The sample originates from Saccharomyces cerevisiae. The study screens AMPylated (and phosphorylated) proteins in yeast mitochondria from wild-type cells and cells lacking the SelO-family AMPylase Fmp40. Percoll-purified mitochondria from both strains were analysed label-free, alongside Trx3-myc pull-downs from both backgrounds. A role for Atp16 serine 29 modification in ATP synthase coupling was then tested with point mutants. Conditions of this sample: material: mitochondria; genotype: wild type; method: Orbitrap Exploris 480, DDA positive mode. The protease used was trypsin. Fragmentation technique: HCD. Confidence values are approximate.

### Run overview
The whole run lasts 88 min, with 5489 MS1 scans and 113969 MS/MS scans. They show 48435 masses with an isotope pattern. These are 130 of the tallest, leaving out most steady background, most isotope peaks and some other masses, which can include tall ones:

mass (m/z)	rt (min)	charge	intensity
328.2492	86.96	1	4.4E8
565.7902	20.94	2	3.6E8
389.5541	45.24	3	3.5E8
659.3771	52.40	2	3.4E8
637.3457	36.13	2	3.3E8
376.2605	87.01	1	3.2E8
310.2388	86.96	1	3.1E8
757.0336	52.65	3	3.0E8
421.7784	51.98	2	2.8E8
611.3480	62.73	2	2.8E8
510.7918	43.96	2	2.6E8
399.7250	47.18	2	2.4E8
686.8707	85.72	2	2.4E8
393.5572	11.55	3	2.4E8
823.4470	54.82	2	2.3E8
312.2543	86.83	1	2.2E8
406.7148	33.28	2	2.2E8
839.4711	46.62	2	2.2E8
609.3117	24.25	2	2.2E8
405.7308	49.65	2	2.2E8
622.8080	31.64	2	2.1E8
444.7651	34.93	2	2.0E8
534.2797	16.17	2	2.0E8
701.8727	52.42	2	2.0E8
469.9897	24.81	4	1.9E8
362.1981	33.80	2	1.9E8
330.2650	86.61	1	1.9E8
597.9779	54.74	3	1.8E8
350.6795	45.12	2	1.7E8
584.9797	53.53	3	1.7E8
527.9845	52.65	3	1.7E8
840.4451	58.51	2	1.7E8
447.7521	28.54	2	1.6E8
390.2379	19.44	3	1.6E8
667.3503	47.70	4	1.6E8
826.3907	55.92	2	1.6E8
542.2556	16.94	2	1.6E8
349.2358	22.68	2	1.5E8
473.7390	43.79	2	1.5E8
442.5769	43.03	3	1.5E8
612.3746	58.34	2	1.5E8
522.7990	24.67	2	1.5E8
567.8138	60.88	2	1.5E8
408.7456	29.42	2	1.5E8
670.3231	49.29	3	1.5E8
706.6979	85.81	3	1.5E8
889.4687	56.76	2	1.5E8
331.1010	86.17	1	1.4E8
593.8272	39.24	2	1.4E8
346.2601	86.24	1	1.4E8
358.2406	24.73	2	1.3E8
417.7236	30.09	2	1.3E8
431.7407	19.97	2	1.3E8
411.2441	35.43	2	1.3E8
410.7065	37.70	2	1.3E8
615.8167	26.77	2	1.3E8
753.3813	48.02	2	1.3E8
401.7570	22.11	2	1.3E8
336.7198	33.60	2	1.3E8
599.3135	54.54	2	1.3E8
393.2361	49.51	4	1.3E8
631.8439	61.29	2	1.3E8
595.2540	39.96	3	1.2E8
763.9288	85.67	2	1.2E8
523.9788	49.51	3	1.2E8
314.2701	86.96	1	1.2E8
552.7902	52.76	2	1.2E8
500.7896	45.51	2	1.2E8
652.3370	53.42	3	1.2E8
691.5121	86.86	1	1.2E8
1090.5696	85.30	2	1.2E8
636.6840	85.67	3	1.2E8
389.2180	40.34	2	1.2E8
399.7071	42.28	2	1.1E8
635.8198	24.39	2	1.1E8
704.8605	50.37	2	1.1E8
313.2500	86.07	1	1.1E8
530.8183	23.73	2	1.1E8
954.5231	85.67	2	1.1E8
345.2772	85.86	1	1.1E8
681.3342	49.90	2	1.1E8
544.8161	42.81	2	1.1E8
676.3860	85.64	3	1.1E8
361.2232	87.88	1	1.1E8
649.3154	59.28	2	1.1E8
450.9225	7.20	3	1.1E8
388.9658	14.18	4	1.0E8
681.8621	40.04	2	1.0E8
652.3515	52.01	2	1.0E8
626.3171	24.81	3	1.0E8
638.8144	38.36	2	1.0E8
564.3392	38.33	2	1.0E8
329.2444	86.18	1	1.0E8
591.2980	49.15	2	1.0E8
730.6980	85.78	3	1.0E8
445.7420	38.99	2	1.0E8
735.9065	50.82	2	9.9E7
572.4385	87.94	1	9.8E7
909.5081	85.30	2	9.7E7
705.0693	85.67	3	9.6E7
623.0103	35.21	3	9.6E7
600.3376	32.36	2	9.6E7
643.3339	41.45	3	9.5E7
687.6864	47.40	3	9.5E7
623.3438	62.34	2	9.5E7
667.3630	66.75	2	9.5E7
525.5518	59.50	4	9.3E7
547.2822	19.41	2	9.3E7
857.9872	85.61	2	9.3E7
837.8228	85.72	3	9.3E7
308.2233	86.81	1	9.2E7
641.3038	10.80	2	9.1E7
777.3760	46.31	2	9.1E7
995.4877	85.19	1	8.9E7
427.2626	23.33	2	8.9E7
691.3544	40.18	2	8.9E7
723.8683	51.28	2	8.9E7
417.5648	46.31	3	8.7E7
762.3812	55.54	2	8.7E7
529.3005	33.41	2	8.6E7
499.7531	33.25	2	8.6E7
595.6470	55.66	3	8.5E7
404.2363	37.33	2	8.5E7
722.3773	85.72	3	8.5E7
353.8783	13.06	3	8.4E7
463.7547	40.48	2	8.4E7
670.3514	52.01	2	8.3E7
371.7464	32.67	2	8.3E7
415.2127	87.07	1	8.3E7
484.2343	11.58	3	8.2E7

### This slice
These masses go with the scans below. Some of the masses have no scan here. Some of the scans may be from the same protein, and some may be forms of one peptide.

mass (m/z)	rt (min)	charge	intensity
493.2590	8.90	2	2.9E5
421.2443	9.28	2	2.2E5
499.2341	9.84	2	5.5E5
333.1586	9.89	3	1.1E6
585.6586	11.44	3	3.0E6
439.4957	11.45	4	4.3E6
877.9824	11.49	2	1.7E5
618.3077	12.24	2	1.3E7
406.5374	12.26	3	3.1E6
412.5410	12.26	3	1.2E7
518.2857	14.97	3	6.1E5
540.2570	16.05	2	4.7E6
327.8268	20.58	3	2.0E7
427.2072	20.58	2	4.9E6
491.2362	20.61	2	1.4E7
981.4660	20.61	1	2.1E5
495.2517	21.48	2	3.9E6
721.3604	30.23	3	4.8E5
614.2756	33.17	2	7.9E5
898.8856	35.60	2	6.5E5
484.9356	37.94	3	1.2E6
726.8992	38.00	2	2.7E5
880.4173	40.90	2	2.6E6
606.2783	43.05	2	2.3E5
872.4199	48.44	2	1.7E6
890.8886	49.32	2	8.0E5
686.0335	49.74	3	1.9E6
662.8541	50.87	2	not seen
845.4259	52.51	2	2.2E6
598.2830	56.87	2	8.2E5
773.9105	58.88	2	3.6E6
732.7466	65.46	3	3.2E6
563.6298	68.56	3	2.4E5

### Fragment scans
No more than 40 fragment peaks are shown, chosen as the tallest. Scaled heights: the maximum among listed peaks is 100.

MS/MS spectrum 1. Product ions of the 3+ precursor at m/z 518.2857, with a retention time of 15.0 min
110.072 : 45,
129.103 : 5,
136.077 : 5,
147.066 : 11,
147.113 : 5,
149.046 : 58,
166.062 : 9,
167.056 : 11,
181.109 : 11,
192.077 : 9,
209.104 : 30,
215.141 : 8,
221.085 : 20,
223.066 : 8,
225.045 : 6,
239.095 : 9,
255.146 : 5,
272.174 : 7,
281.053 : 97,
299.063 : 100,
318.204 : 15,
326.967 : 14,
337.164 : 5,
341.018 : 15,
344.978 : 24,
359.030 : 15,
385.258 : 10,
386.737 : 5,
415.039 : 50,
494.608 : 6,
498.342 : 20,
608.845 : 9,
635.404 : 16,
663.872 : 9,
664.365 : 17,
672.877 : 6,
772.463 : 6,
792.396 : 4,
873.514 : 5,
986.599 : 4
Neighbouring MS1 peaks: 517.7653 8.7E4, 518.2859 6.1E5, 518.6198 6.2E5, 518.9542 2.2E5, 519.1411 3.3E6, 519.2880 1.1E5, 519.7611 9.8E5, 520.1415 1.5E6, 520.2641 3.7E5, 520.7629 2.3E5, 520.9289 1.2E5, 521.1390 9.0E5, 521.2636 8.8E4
Interpreted peaks: 272.174 y2 +PR, 385.258 y3 +L, 498.342 y4 +L, 635.404 y5 +H, 318.204 y5²⁺, 772.463 y6 +H, 386.737 y6²⁺, 873.514 y7 +T, 986.599 y8 +L, 608.845 y10²⁺ +TE, 672.877 y11²⁺ +Q, 494.608 y12³⁺ +H, 209.104 b2 +AH, 337.164 b3 +Q, 255.146 y2-NH3, 663.872 y11-H2O²⁺, 664.365 y11-NH3²⁺, 181.109 a2, 110.072 immonium H
ID: AHQTELTHHLLPR - high
From: Cytochrome b-c1 complex subunit 7, mitochondrial (QCR7, P00128)

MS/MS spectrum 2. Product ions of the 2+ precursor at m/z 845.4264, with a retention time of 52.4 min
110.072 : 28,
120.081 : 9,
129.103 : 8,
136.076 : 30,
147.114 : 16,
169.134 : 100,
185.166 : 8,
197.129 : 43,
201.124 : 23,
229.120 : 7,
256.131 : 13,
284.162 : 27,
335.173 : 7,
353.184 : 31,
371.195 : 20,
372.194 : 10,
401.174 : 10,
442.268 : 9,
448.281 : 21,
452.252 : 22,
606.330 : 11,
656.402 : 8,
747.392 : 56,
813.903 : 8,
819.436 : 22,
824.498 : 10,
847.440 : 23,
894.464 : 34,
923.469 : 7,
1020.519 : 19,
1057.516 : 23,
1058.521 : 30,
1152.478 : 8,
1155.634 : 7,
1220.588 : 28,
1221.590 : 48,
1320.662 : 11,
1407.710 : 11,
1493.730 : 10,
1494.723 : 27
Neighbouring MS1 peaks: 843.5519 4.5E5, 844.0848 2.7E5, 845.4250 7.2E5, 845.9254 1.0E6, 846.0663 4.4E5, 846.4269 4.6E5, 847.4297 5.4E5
Interpreted peaks: 147.114 y1 +K, 448.281 y4 +TSI, 747.392 y7 +PSD, 894.464 y8 +F, 1057.516 y9 +Y, 1220.588 y10 +Y, 1493.730 y13 +SSV, 197.129 b2 +PV, 284.162 b3 +S, 371.195 b4 +S, 129.103 y1-H2O, 353.184 b4-H2O, 452.252 b5-H2O, 169.134 a2, 201.124 internal-SI, 120.081 immonium F, 136.076 immonium Y, 1058.521 y9 13C
ID: PVSSVYYFPSDTSIK - high
From: Protein AFG1 (AFG1, P32317)

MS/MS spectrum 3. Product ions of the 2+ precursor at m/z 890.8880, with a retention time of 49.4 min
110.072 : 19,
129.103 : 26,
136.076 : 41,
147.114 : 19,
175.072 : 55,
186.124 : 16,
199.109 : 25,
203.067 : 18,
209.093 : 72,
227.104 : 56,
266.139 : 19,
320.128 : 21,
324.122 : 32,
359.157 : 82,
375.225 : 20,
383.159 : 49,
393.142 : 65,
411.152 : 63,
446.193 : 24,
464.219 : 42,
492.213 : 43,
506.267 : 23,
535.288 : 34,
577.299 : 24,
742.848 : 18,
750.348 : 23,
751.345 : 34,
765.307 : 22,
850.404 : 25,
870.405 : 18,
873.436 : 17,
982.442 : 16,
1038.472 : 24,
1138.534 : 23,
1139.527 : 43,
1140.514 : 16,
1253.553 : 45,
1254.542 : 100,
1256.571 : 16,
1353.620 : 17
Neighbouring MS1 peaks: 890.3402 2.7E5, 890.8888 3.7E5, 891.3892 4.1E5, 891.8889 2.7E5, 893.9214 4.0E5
Interpreted peaks: 147.114 y1 +K, 375.225 y3 +VE, 506.267 y4 +M, 750.348 y6 +DE, 1138.534 y10, 1253.553 y11 +D, 227.104 b2 +EP, 129.103 y1-H2O, 209.093 b2-H2O, 324.122 b3-H2O, 411.152 b4-H2O, 199.109 a2
ID: EPDSVDTGMVDEMVEK - fairly high
From: Protein AFG1 (AFG1, P32317)

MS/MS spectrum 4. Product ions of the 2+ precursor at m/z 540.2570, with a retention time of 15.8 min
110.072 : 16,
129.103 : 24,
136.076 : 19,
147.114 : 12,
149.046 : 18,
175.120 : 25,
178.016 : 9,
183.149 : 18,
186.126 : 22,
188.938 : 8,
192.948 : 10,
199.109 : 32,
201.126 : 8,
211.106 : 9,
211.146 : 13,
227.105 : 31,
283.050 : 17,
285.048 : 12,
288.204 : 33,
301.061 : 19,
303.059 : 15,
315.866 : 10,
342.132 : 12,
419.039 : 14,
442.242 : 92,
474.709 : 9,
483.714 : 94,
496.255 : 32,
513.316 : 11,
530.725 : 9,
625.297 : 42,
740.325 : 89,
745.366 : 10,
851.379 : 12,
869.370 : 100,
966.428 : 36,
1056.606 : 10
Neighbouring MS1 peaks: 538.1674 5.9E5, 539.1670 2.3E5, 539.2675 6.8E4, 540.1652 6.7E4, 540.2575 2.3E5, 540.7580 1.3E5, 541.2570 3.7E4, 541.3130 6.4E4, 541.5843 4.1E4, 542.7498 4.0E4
Interpreted peaks: 175.120 y1 +R, 496.255 y4 +SYA, 625.297 y5 +E, 740.325 y6 +D, 869.370 y7 +E, 966.428 y8 +P, 483.714 y8²⁺, 211.146 b2 +LP, 474.709 y8-H2O²⁺, 183.149 a2, 199.109 internal-PE-CO, 227.105 internal-PE, 342.132 internal-PED, 136.076 immonium Y
ID: LPEDESYAR - high
From: Cytochrome b-c1 complex subunit 7, mitochondrial (QCR7, P00128)

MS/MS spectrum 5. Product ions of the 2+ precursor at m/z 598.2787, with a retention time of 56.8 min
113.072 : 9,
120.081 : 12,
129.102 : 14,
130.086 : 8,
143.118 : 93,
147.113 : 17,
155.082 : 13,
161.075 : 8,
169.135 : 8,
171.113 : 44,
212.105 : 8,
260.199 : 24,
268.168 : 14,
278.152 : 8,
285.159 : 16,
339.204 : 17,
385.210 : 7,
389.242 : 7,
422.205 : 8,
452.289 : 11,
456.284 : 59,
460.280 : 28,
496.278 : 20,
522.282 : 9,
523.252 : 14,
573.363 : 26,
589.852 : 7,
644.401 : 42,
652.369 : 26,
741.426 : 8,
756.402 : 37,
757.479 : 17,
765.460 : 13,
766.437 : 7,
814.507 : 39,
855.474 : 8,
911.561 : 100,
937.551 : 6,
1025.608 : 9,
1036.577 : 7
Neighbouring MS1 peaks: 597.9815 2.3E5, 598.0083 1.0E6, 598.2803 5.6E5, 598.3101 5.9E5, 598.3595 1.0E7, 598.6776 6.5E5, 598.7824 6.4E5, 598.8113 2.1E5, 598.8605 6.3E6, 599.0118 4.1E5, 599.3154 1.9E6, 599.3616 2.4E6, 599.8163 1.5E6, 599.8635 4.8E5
Interpreted peaks: 147.113 y1 +K, 278.152 y2 +M, 522.282 y4 +PF, 129.102 y1-H2O, 130.086 y1-NH3, 161.075 a2, 120.081 immonium F
ID: GMENELPFMK - fairly high
From: PUP1 protein homolog (YIL077C, P40508)

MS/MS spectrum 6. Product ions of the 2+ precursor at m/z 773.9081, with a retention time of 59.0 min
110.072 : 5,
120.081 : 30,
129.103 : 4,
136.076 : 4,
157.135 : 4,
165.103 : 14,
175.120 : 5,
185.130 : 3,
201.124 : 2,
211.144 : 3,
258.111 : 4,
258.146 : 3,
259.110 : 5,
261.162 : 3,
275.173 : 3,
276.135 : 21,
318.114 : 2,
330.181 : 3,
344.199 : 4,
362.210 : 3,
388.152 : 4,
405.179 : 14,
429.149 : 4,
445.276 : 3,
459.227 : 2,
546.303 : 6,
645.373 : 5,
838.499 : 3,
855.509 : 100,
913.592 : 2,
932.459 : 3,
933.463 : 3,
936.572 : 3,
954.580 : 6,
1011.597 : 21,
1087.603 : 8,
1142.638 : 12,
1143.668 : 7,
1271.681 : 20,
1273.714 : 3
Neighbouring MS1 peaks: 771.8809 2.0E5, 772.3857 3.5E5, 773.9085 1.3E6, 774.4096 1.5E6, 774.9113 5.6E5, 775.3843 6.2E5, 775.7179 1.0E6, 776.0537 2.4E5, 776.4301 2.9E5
Interpreted peaks: 175.120 y1 +R, 546.303 y5, 645.373 y6 +V, 855.509 y8 +PI, 954.580 y9 +V, 1011.597 y10 +G, 1142.638 y11 +M, 1271.681 y12 +E, 276.135 b2 +FQ, 405.179 b3 +E, 936.572 y9-H2O, 259.110 b2-NH3, 388.152 b3-NH3, 211.144 internal-PI, 258.111 internal-QE, 318.114 internal-EMG, 120.081 immonium F
ID: FQEMGVPIVSNIGR - high
From: Small ribosomal subunit protein bS1m (MRP51, Q02950)

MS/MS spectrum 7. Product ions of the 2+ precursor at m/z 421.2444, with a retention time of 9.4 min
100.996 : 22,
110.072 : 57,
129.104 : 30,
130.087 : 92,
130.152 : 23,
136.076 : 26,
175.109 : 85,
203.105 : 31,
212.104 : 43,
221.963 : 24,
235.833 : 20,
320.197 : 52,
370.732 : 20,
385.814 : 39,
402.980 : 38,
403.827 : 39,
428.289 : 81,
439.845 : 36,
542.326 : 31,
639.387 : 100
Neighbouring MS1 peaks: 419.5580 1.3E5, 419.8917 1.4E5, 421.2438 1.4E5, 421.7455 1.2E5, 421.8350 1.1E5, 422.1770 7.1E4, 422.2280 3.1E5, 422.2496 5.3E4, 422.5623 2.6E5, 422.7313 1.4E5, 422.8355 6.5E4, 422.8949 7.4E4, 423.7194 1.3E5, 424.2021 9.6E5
Interpreted peaks: 428.289 y4, 639.387 y6 +PN, 320.197 y6²⁺, 203.105 b2 +TT, 129.104 y1-H2O, 130.087 y1-NH3, 175.109 a2, 212.104 internal-PN
ID: TTPNPIAK - fairly high
From: Mitochondrial import inner membrane translocase subunit TIM13 (TIM13, P53299)

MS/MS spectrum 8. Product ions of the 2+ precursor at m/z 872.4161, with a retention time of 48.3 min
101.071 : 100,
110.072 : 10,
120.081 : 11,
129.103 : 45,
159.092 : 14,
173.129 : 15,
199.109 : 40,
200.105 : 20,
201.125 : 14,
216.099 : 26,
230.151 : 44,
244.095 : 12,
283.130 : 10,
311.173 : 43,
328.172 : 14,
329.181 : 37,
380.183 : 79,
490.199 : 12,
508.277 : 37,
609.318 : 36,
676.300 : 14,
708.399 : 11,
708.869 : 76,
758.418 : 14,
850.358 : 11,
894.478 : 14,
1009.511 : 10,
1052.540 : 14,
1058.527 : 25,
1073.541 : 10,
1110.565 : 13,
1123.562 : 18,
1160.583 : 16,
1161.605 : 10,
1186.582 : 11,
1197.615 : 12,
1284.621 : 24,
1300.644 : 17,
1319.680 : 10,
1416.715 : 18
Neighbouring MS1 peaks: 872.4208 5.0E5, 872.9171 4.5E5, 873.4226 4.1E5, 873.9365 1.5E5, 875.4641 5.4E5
Interpreted peaks: 283.130 y2 +TY, 380.183 y3 +P, 508.277 y4 +K, 609.318 y5 +T, 708.399 y6 +V, 894.478 y7 +W, 1009.511 y8 +D, 1110.565 y9 +T, 1284.621 y11 +SS, 201.125 b2 +LS, 329.181 b3 +Q, 850.358 b8, 311.173 b3-H2O, 173.129 a2, 490.199 internal-STDW, 101.071 immonium Q, 159.092 immonium W
ID: LSQMSSTDWVTKPTY - fairly high
From: Protein AFG1 (AFG1, P32317)

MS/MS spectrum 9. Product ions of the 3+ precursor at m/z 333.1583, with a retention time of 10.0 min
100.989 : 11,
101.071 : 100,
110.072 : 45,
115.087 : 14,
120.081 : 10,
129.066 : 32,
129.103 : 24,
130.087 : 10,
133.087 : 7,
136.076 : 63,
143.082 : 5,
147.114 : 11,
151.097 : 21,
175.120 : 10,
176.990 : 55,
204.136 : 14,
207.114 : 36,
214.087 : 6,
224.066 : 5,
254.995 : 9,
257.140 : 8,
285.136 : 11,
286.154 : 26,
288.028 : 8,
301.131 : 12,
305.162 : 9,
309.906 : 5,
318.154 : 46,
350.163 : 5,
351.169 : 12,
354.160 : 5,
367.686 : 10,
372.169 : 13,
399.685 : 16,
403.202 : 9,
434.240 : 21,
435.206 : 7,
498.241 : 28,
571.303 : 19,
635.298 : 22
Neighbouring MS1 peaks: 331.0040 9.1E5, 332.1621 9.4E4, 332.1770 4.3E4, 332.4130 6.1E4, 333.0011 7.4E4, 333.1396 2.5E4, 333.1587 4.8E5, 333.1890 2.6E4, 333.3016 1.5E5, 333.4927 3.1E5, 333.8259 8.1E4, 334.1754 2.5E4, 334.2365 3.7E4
Interpreted peaks: 147.114 y1 +K, 204.136 y2 +G, 351.169 y3 +M[Oxidation], 498.241 y4 +F, 635.298 y5 +H, 318.154 y5²⁺, 399.685 y6²⁺ +Y, 435.206 y7²⁺ +A, 129.066 b2 +GA, 129.103 y1-H2O, 130.087 y1-NH3, 434.240 y4-CH4SO, 571.303 y5-CH4SO, 286.154 y5-CH4SO²⁺, 367.686 y6-CH4SO²⁺, 403.202 y7-CH4SO²⁺, 101.071 a2, 115.087 internal-AA-CO, 143.082 internal-AA, 257.140 internal-HF-CO, 285.136 internal-HF, 301.131 internal-YH, 372.169 internal-AYH, 110.072 immonium H, 120.081 immonium F, 136.076 immonium Y
ID: GAAYHFM[Oxidation]GK - high
From: ATP synthase subunit K, mitochondrial (ATP19, P81451)

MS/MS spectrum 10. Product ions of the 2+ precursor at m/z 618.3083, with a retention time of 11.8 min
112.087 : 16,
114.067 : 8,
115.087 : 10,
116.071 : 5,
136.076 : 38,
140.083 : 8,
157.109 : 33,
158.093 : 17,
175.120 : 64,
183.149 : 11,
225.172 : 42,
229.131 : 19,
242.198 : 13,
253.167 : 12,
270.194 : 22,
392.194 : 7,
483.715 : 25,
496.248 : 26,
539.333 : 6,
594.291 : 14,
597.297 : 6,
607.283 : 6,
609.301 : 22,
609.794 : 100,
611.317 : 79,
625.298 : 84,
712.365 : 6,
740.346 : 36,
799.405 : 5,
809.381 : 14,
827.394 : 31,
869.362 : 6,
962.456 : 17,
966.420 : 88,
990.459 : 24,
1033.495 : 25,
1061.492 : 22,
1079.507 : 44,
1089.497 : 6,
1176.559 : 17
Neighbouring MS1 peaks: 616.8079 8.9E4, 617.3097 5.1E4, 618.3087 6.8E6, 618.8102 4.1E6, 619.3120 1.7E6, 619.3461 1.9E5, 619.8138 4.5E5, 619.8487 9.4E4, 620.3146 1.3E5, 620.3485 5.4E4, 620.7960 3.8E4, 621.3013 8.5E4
Relative to scan 4, the neutral mass is about 156.10 Da heavier. The peaks in common include that scan's y1, y4, y5, y7, y8 and y8²⁺.
Interpreted peaks: 175.120 y1 +R, 496.248 y4 +SYA, 625.298 y5 +E, 869.362 y7 +ED, 966.420 y8 +P, 483.715 y8²⁺, 1079.507 y9 +L, 270.194 b2 +RL, 611.317 b5 +PED, 827.394 b7 +ES, 990.459 b8 +Y, 1061.492 b9 +A, 157.109 y1-H2O, 158.093 y1-NH3, 229.131 y2-NH3, 392.194 y3-NH3, 607.283 y5-H2O, 253.167 b2-NH3, 594.291 b5-NH3, 809.381 b7-H2O, 242.198 a2, 962.456 a8, 1033.495 a9, 609.301 precursor-H2O²⁺, 609.794 precursor-NH3²⁺, 112.087 immonium R-NH3, 136.076 immonium Y
ID: RLPEDESYAR - high
From: Cytochrome b-c1 complex subunit 7, mitochondrial (QCR7, P00128)

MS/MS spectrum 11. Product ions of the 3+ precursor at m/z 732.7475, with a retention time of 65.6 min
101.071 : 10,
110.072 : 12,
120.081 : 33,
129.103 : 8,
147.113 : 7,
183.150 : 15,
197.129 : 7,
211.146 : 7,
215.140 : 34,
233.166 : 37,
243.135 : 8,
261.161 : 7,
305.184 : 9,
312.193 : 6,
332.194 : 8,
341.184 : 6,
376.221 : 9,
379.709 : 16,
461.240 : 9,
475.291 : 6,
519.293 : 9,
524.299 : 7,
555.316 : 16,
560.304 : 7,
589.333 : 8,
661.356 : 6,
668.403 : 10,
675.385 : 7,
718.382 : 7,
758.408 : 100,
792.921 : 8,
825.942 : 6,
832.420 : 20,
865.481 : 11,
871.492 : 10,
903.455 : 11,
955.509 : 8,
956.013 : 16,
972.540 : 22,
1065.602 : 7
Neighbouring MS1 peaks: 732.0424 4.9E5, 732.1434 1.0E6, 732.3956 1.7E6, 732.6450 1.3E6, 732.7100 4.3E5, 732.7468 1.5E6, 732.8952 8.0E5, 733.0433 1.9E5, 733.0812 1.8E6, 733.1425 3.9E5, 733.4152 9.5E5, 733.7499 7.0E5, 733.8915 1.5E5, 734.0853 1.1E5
Interpreted peaks: 147.113 y1 +K, 332.194 y3 +GQ, 461.240 y4 +E, 560.304 y5 +V, 661.356 y6 +T, 758.408 y7 +P, 379.709 y7²⁺, 871.492 y8 +I, 972.540 y9 +T, 243.135 b2 +EI, 129.103 y1-H2O, 955.509 y9-NH3, 215.140 a2, 312.193 a3, 183.150 internal-IP-CO, 211.146 internal-IP, 555.316 internal-PITTAA, 101.071 immonium Q
ID: EIPITTAALGGTVTIPTVEGQK - fairly high
From: DnaJ homolog 1, mitochondrial (MDJ1, P35191)

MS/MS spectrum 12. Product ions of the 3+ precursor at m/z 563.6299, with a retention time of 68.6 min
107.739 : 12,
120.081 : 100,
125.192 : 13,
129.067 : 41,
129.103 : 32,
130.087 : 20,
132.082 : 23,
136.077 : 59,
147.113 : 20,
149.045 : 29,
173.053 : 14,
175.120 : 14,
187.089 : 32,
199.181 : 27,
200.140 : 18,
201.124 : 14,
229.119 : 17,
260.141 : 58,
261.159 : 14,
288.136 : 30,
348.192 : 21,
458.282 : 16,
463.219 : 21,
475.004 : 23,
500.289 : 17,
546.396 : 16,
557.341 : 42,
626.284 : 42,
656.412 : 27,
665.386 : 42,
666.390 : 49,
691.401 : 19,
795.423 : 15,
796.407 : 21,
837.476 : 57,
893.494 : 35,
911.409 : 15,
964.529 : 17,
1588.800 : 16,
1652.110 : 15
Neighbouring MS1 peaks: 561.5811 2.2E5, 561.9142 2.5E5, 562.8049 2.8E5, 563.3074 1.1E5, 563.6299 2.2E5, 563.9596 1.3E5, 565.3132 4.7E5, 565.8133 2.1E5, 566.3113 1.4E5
Interpreted peaks: 147.113 y1 +K, 261.159 y3 +GG, 348.192 y4 +S, 463.219 y5 +D, 626.284 y6 +Y, 911.409 y9 +DAV, 665.386 b5, 893.494 b7 +LD, 964.529 b8 +A, 129.103 y1-H2O, 130.087 y1-NH3, 120.081 immonium F, 136.077 immonium Y
ID: RFITFLDAVYDSGGK - high
From: Protein AFG1 (AFG1, P32317)

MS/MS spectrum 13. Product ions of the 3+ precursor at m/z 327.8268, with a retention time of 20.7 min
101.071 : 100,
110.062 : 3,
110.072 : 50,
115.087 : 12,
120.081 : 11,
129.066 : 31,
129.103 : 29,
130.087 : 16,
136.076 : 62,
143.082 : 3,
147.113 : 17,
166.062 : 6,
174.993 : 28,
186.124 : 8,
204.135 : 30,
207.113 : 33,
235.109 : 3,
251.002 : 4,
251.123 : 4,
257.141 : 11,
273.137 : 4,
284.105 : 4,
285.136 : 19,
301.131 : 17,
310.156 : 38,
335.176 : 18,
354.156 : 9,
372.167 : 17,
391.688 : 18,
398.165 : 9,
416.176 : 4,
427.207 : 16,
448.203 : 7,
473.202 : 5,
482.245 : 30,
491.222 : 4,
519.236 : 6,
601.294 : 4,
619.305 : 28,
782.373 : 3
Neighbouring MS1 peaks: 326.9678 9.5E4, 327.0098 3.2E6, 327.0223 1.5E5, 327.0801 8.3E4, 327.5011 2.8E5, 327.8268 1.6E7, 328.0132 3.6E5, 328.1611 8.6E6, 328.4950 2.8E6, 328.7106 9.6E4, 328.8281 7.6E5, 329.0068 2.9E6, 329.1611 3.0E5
Compared with scan 9, the neutral mass is about 15.99 Da lighter. The peaks in common include scan 9's b2, y1 and y2. Shifted by that mass, divided by the ion's charge: that scan's y3 to 335.176, y4 to 482.245, y5 to 619.305, y5²⁺ to 310.156, y6²⁺ to 391.688.
Interpreted peaks: 147.113 y1 +K, 204.135 y2 +G, 335.176 y3 +M, 482.245 y4 +F, 619.305 y5 +H, 310.156 y5²⁺, 782.373 y6 +Y, 391.688 y6²⁺, 427.207 y7²⁺ +A, 129.066 b2 +GA, 129.103 y1-H2O, 130.087 y1-NH3, 186.124 y2-H2O, 101.071 a2, 115.087 internal-AA-CO, 143.082 internal-AA, 207.113 internal-AY-CO, 235.109 internal-AY, 257.141 internal-HF-CO, 273.137 internal-YH-CO, 285.136 internal-HF, 301.131 internal-YH, 372.167 internal-AYH, 416.176 internal-HFM, 448.203 internal-YHF, 473.202 internal-HFMG, 519.236 internal-AYHF, 110.072 immonium H, 120.081 immonium F, 136.076 immonium Y
ID: GAAYHFMGK - high
From: ATP synthase subunit K, mitochondrial (ATP19, P81451)

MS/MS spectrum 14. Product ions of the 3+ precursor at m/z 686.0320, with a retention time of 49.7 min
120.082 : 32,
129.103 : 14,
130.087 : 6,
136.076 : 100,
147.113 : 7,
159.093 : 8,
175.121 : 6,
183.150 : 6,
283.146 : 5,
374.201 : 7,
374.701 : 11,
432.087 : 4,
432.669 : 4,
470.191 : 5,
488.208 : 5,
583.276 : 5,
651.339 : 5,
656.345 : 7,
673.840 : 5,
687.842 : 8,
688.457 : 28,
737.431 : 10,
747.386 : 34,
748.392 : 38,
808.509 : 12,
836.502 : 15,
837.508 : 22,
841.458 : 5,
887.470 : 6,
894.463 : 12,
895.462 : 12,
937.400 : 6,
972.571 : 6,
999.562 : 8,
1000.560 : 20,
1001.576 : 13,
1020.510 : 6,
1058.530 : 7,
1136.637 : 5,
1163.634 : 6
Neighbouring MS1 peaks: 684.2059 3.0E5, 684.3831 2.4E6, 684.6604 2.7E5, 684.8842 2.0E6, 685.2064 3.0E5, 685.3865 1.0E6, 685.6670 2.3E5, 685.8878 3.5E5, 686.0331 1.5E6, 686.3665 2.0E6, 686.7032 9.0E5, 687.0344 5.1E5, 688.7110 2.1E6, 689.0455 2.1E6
Relative to scan 2, the neutral mass is about 366.24 Da heavier. The peaks in common include scan 2's y1, y7 and y8. Moved by the same mass: scan 2's b4 to 737.431 (b7 here).
Interpreted peaks: 147.113 y1 +K, 747.386 y7, 374.201 y7²⁺, 894.463 y8 +F, 737.431 b7, 836.502 b8 +V, 999.562 b9 +Y, 129.103 y1-H2O, 130.087 y1-NH3, 175.121 b3-H2O²⁺, 183.150 a2, 808.509 a8, 120.082 immonium F, 136.076 immonium Y, 895.462 y8 13C
ID: IPRPVSSVYYFPSDTSIK - fairly high
From: Protein AFG1 (AFG1, P32317)

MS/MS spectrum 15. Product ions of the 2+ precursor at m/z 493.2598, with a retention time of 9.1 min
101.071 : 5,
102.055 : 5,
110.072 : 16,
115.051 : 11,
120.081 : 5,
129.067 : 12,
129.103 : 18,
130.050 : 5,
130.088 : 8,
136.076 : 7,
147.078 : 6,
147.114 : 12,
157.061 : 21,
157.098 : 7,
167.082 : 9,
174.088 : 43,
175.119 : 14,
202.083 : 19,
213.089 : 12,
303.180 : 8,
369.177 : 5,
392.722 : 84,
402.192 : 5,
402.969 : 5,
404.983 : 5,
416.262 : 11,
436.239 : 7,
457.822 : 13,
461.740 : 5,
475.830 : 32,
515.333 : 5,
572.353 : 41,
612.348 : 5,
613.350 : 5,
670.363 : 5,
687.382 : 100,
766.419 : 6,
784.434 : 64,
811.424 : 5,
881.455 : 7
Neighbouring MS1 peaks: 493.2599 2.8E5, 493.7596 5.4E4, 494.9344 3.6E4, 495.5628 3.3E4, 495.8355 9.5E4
Interpreted peaks: 175.119 y1 +R, 303.180 y2 +Q, 416.262 y3 +I, 515.333 y4 +V, 572.353 y5 +G, 687.382 y6 +N[Deamidated], 784.434 y7 +P, 392.722 y7²⁺, 436.239 y8²⁺ +S, 202.083 b2 +NS, 670.363 y6-NH3, 174.088 a2, 129.103 internal-GV-CO, 157.098 internal-GV, 213.089 internal-PN[Deamidated], 369.177 internal-PN[Deamidated]GV, 101.071 immonium Q
ID: NSPN[Deamidated]GVIQR - high
From: Small ribosomal subunit protein bS1m (MRP51, Q02950)

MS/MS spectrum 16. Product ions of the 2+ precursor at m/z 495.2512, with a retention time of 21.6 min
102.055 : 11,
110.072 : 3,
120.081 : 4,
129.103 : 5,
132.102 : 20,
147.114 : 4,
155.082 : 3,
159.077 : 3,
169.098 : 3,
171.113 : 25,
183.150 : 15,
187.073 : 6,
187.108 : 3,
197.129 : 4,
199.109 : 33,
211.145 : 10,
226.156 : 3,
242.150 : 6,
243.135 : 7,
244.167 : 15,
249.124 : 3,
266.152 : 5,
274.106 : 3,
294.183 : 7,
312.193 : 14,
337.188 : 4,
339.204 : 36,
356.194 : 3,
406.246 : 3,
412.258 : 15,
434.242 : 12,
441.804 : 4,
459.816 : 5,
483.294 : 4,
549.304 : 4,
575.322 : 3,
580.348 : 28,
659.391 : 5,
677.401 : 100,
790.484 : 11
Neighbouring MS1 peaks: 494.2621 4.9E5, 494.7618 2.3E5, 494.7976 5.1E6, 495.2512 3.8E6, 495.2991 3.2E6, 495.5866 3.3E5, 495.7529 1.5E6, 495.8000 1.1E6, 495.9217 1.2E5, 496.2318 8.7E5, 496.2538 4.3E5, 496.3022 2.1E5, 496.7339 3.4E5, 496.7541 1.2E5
Interpreted peaks: 132.102 y1 +I, 242.150 b2 +IQ, 356.194 b3 +N, 243.135 y2-H2O, 102.055 immonium E
ID: IQNASASGEI - low
From: Mitochondrial import inner membrane translocase subunit TIM13 (TIM13, P53299), if the peptide is right

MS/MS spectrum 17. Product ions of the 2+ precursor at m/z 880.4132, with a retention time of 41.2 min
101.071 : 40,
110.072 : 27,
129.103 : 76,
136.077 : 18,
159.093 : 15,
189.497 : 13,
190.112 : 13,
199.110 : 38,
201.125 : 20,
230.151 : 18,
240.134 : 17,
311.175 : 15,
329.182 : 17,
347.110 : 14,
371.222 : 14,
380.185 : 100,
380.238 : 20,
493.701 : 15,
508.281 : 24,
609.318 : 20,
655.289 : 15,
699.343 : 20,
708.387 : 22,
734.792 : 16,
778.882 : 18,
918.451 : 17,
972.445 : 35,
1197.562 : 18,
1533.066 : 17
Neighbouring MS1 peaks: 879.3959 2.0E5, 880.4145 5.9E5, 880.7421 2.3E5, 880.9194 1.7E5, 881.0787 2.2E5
Relative to scan 8, this peptide measures about 15.99 Da heavier. Recurring here: scan 8's b2, b3, y3, y4, y5 and y6.
Interpreted peaks: 380.185 y3 +PTY, 508.281 y4 +K, 609.318 y5 +T, 708.387 y6 +V, 1197.562 y10, 201.125 b2 +LS, 329.182 b3 +Q, 311.175 b3-H2O, 101.071 immonium Q, 136.077 immonium Y, 159.093 immonium W
ID: LSQM[Oxidation]SSTDWVTKPTY - fairly high
From: Protein AFG1 (AFG1, P32317)

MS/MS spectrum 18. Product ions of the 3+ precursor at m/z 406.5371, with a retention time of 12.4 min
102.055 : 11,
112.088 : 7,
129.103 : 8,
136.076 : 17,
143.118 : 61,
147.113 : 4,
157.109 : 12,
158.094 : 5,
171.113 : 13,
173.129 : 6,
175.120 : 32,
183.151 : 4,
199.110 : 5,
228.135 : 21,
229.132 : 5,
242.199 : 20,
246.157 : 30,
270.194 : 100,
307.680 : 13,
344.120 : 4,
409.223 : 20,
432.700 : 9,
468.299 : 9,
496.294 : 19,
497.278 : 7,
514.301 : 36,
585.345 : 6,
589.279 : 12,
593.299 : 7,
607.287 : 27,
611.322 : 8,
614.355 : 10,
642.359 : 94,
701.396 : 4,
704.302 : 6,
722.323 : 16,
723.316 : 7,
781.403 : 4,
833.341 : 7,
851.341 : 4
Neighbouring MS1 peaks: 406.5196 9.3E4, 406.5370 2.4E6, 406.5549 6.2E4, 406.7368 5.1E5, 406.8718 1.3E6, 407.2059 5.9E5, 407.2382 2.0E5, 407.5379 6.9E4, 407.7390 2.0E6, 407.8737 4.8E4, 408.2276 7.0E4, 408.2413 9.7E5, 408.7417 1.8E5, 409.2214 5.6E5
Against scan 10, this peptide measures about 18.01 Da lighter. Recurring here: that scan's b2, b5 and y1. Moved by the same mass: that scan's y5 to 607.287, y7 to 851.341.
Interpreted peaks: 175.120 y1 +R, 246.157 y2 +A, 409.223 y3 +Y, 607.287 y5 +E[Dehydrated]S, 722.323 y6 +D, 851.341 y7 +E, 270.194 b2 +RL, 496.294 b4 +PE, 611.322 b5 +D, 157.109 y1-H2O, 158.094 y1-NH3, 229.132 y2-NH3, 589.279 y5-H2O, 704.302 y6-H2O, 833.341 y7-H2O, 593.299 b5-H2O, 242.199 a2, 468.299 a4, 102.055 immonium E, 112.088 immonium R-NH3, 136.076 immonium Y
ID: RLPEDE[Dehydrated]SYAR - low; else RLPEDES[Dehydrated]YAR - very low
From: Cytochrome b-c1 complex subunit 7, mitochondrial (QCR7, P00128)

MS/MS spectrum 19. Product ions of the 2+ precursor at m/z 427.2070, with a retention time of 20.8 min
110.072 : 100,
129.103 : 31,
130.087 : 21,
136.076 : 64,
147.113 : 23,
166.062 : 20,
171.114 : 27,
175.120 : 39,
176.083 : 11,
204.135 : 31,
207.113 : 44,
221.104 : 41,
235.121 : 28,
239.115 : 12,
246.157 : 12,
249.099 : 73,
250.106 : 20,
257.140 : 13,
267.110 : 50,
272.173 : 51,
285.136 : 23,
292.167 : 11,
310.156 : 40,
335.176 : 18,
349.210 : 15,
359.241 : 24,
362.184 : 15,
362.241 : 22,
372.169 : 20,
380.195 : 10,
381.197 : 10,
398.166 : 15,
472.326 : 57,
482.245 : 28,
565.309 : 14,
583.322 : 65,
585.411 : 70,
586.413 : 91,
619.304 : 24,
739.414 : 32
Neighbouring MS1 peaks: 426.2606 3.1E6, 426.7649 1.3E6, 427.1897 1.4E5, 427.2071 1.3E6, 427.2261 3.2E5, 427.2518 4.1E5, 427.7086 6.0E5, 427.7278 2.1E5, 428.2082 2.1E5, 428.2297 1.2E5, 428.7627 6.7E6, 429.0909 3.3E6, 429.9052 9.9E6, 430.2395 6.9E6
Compared with scan 13, this peptide measures about 128.06 Da lighter. The two peak together, so the shorter may have broken off the longer in the ion source. The peaks in common include that scan's y1, y2, y3, y4, y5 and y5²⁺.
Interpreted peaks: 147.113 y1 +K, 204.135 y2 +G, 335.176 y3 +M, 482.245 y4 +F, 619.304 y5 +H, 310.156 y5²⁺, 372.169 b3 +AYH, 129.103 y1-H2O, 130.087 y1-NH3, 207.113 a2, 110.072 immonium H, 136.076 immonium Y
ID: AYHFMGK - high
From: ATP synthase subunit K, mitochondrial (ATP19, P81451)

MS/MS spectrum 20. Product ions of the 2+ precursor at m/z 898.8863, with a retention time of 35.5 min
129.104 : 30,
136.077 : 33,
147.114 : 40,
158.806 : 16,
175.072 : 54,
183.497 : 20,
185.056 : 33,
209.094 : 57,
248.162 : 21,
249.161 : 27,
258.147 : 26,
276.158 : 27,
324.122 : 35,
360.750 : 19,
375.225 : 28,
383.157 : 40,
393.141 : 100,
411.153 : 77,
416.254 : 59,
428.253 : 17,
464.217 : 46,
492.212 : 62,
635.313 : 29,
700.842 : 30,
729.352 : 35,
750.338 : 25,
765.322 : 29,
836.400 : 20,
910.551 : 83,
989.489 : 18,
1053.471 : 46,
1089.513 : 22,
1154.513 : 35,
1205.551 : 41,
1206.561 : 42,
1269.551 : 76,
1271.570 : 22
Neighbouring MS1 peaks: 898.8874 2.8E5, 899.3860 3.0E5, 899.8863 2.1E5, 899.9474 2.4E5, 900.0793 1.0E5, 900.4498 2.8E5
Relative to scan 3, this peptide measures about 16.00 Da heavier. Recurring here: scan 3's y1, y3 and y6. Shifted by that mass: scan 3's y10 to 1154.513, y11 to 1269.551.
Interpreted peaks: 147.114 y1 +K, 276.158 y2 +E, 375.225 y3 +V, 635.313 y5 +EM, 750.338 y6 +D, 1053.471 y9 +GM[Oxidation]V, 1154.513 y10 +T, 1269.551 y11 +D, 129.104 y1-H2O, 258.147 y2-H2O, 1205.551 y11-CH4SO, 209.094 b2-H2O, 324.122 b3-H2O, 411.153 b4-H2O, 1206.561 y11-CH4SO 13C
ID: EPDSVDTGM[Oxidation]VDEMVEK - high
From: Protein AFG1 (AFG1, P32317)

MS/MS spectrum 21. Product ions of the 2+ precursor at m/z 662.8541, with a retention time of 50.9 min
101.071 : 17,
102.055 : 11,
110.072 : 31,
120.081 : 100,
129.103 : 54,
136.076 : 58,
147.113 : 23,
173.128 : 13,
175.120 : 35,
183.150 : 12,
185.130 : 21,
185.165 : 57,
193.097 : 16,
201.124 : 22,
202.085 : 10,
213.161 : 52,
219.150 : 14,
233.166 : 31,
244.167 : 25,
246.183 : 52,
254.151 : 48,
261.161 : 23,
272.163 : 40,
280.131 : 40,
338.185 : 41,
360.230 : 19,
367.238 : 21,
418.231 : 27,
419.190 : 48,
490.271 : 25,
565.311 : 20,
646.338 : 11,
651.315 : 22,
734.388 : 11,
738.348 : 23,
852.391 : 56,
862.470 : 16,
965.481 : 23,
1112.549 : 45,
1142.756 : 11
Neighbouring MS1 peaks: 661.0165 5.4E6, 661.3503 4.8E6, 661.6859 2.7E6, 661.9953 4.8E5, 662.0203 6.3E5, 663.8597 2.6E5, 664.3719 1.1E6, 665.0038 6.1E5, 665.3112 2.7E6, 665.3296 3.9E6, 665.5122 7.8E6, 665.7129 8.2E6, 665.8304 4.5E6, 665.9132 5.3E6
Interpreted peaks: 175.120 y1 +R, 338.185 y2 +Y, 651.315 y5 +PTD, 738.348 y6 +S, 852.391 y7 +N, 965.481 y8 +L, 1112.549 y9 +F, 213.161 b2 +VI, 360.230 b3 +F, 185.165 a2, 202.085 internal-NS, 233.166 internal-IF-CO, 261.161 internal-IF, 120.081 immonium F, 136.076 immonium Y
ID: VIFLNSPTDYR - high
From: Protein AFG1 (AFG1, P32317)

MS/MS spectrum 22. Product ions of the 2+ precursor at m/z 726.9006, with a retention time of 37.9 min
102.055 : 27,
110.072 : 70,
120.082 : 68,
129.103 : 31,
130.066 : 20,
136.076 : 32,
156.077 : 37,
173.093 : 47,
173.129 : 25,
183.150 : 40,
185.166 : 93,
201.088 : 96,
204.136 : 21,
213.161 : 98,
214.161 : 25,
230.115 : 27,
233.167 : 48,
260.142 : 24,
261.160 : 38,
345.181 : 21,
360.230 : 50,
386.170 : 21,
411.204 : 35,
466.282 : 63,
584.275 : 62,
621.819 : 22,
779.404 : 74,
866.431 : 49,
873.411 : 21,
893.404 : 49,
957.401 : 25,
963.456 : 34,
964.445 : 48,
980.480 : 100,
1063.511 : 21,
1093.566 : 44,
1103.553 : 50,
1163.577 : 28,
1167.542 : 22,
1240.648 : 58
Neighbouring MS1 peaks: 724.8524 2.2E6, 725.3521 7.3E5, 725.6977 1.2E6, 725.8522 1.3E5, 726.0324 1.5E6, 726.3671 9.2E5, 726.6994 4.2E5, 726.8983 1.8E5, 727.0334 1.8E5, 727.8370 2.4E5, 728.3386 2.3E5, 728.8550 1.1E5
Against scan 21, this peptide measures about 128.09 Da heavier. Recurring here: scan 21's b2 and b3. Shifted by that mass: scan 21's y2 to 466.282 (y3 here), y5 to 779.404 (y6 here), y6 to 866.431 (y7 here), y7 to 980.480 (y8 here), y8 to 1093.566 (y9 here).
Interpreted peaks: 466.282 y3 +YRK, 779.404 y6 +PTD, 866.431 y7 +S, 980.480 y8 +N, 1093.566 y9 +L, 1240.648 y10 +F, 213.161 b2 +VI, 360.230 b3 +F, 129.103 y1-H2O, 963.456 y8-NH3, 185.166 a2, 233.167 internal-IF-CO, 261.160 internal-IF, 120.082 immonium F, 136.076 immonium Y, 214.161 b2 13C
ID: VIFLNSPTDYRK - high
From: Protein AFG1 (AFG1, P32317)

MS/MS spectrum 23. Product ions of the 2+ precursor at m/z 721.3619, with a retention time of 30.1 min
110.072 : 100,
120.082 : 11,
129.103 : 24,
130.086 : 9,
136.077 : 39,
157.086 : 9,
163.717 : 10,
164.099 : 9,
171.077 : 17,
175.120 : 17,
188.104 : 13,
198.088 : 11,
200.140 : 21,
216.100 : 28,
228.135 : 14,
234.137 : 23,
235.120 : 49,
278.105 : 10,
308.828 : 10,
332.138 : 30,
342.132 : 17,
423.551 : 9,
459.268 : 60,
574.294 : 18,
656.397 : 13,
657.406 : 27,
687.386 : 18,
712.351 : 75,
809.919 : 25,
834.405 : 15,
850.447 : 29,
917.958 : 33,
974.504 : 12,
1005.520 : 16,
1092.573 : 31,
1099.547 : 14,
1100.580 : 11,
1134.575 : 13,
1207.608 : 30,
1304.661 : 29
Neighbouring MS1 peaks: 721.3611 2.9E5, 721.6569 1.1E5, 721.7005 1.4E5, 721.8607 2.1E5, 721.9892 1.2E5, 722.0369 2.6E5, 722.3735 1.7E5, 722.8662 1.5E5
Interpreted peaks: 175.120 y1 +R, 459.268 y4 +GVQ, 574.294 y5 +N[Deamidated], 687.386 y6 +I, 850.447 y7 +Y, 1092.573 y9 +EL, 1207.608 y10 +D, 1304.661 y11 +P, 235.120 b2 +HP, 332.138 b3-H2O, 712.351 precursor-H2O²⁺, 200.140 internal-VQ-CO, 228.135 internal-VQ, 342.132 internal-PDE, 110.072 immonium H, 136.077 immonium Y
ID: HPDELYIN[Deamidated]GVQR - high
From: Protein AFG1 (AFG1, P32317)

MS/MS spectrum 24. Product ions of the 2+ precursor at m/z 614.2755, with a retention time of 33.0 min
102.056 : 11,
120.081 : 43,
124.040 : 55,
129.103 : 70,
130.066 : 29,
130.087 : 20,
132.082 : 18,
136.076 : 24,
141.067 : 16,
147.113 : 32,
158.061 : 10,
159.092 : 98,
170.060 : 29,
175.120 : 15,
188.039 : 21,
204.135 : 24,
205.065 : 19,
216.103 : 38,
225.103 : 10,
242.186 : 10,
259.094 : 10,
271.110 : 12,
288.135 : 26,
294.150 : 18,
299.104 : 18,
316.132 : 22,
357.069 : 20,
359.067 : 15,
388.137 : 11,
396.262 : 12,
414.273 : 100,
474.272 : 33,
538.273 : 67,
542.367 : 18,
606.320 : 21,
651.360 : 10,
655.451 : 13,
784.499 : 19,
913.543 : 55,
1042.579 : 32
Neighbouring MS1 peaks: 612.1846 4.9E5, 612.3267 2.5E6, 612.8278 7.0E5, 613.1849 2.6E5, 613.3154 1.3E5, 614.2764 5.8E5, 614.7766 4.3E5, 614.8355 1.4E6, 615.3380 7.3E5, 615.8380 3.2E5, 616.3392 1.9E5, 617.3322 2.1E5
Interpreted peaks: 147.113 y1 +K, 294.150 y2 +M[Oxidation], 538.273 y4 +PF, 651.360 y5 +L, 205.065 b2 +GM[Oxidation], 129.103 y1-H2O, 130.087 y1-NH3, 474.272 y4-CH4SO, 141.067 b2-CH4SO, 102.056 immonium E, 120.081 immonium F
ID: GM[Oxidation]ENELPFM[Oxidation]K - high
From: PUP1 protein homolog (YIL077C, P40508)
Further peaks fit a co-eluting peptide: WEEELKPLGK, charge 2, m/z 614.84; its peaks: 204.135 y2, 316.132 b2, 414.273 y4, 542.367 y5, 655.451 y6, 784.499 y7, 913.543 y8, 1042.579 y9

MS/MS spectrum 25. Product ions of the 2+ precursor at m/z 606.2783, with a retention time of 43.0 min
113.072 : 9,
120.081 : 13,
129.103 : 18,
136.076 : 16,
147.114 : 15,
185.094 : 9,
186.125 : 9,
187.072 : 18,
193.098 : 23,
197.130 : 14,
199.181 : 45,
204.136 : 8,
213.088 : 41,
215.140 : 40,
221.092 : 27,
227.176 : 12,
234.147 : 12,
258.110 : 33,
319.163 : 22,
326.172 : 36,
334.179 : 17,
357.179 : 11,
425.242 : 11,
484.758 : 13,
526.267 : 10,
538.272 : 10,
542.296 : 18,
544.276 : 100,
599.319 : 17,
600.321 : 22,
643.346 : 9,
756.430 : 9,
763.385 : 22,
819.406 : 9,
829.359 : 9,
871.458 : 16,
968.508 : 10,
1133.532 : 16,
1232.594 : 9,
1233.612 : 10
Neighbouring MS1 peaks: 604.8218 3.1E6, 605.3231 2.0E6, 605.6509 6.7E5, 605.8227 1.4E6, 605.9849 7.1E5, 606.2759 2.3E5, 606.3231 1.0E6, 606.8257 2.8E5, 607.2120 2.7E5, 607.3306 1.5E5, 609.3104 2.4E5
Interpreted peaks: 147.114 y1 +K, 538.272 y4 +PFM[Oxidation], 129.103 y1-H2O, 120.081 immonium F
ID: GMENELPFM[Oxidation]K - low
From: PUP1 protein homolog (YIL077C, P40508), if the peptide is right

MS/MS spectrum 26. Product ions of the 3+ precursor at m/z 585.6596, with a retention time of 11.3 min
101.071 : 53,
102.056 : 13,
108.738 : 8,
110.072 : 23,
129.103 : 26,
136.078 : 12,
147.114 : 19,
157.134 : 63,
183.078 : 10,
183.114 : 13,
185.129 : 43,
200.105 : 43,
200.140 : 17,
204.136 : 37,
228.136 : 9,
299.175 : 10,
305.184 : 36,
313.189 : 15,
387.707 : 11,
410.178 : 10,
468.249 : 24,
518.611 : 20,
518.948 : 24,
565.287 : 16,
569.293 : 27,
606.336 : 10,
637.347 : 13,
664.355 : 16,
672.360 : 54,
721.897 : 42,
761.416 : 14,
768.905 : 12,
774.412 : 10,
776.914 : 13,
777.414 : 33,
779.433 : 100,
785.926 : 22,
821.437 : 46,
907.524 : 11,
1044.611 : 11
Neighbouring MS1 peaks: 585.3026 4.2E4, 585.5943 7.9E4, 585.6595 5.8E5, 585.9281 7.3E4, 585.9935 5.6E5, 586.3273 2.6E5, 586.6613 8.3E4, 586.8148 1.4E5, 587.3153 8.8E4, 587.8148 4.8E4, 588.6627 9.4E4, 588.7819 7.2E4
Interpreted peaks: 147.114 y1 +K, 204.136 y2 +G, 305.184 y3 +T, 468.249 y4 +Y, 569.293 y5 +T, 779.433 y7 +PL, 907.524 y8 +K, 672.360 y12²⁺, 721.897 y13²⁺ +V, 785.926 y14²⁺ +Q, 821.437 y15²⁺ +A, 185.129 b2 +IA, 313.189 b3 +Q, 129.103 y1-H2O, 761.416 y7-H2O, 776.914 y14-H2O²⁺, 777.414 y14-NH3²⁺, 157.134 a2, 200.105 internal-AQ, 200.140 internal-QV-CO, 228.136 internal-QV, 299.175 internal-AQV, 101.071 immonium Q, 110.072 immonium H, 136.078 immonium Y
ID: IAQVANNHKPLTYTGK - high
From: Small ribosomal subunit protein bS1m (MRP51, Q02950)

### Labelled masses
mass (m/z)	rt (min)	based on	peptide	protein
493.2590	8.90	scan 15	NSPN[Deamidated]GVIQR	MRP51
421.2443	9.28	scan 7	TTPNPIAK	TIM13
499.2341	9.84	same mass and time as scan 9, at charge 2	GAAYHFM[Oxidation]GK	ATP19
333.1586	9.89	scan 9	GAAYHFM[Oxidation]GK	ATP19
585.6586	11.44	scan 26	IAQVANNHKPLTYTGK	MRP51
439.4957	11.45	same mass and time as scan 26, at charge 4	IAQVANNHKPLTYTGK	MRP51
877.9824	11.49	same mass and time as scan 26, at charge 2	IAQVANNHKPLTYTGK	MRP51
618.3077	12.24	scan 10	RLPEDESYAR	QCR7
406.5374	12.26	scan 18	RLPEDE[Dehydrated]SYAR (site uncertain)	QCR7
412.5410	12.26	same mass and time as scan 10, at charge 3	RLPEDESYAR	QCR7
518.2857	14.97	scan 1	AHQTELTHHLLPR	QCR7
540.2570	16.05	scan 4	LPEDESYAR	QCR7
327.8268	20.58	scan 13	GAAYHFMGK	ATP19
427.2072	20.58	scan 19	AYHFMGK	ATP19
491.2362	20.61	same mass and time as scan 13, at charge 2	GAAYHFMGK	ATP19
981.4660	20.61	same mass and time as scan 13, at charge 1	GAAYHFMGK	ATP19
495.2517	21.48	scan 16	IQNASASGEI (only a guess)	TIM13, if the peptide is right
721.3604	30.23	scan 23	HPDELYIN[Deamidated]GVQR	AFG1
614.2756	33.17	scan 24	GM[Oxidation]ENELPFM[Oxidation]K	YIL077C
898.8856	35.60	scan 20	EPDSVDTGM[Oxidation]VDEMVEK	AFG1
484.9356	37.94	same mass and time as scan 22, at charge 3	VIFLNSPTDYRK	AFG1
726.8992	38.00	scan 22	VIFLNSPTDYRK	AFG1
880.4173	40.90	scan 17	LSQM[Oxidation]SSTDWVTKPTY	AFG1
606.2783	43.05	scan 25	GMENELPFM[Oxidation]K (uncertain)	YIL077C, if the peptide is right
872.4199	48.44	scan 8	LSQMSSTDWVTKPTY	AFG1
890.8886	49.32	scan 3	EPDSVDTGMVDEMVEK	AFG1
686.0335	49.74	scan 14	IPRPVSSVYYFPSDTSIK	AFG1
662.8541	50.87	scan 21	VIFLNSPTDYR	AFG1
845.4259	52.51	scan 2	PVSSVYYFPSDTSIK	AFG1
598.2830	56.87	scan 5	GMENELPFMK	YIL077C
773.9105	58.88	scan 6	FQEMGVPIVSNIGR	MRP51
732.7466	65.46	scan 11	EIPITTAALGGTVTIPTVEGQK	MDJ1
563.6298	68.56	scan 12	RFITFLDAVYDSGGK	AFG1

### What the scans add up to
- Scans 1, 4, 10 and 18: 3 peptides of Cytochrome b-c1 complex subunit 7, mitochondrial (QCR7, P00128). These scans cover residues 62-71 and 78-90 of its 127 residues.
- Scans 2, 3, 8, 12, 14, 17, 20, 21, 22 and 23: 8 peptides of Protein AFG1 (AFG1, P32317). These scans cover residues 241-252, 268-297, 405-419, 450-465 and 495-509 of its 509 residues.
- Scans 6, 15 and 26: 3 peptides of Small ribosomal subunit protein bS1m (MRP51, Q02950). These scans cover residues 12-27, 90-103 and 216-224 of its 344 residues.
- Scans 9, 13 and 19: 2 peptides of ATP synthase subunit K, mitochondrial (ATP19, P81451). These scans cover residues 2-10 of its 68 residues.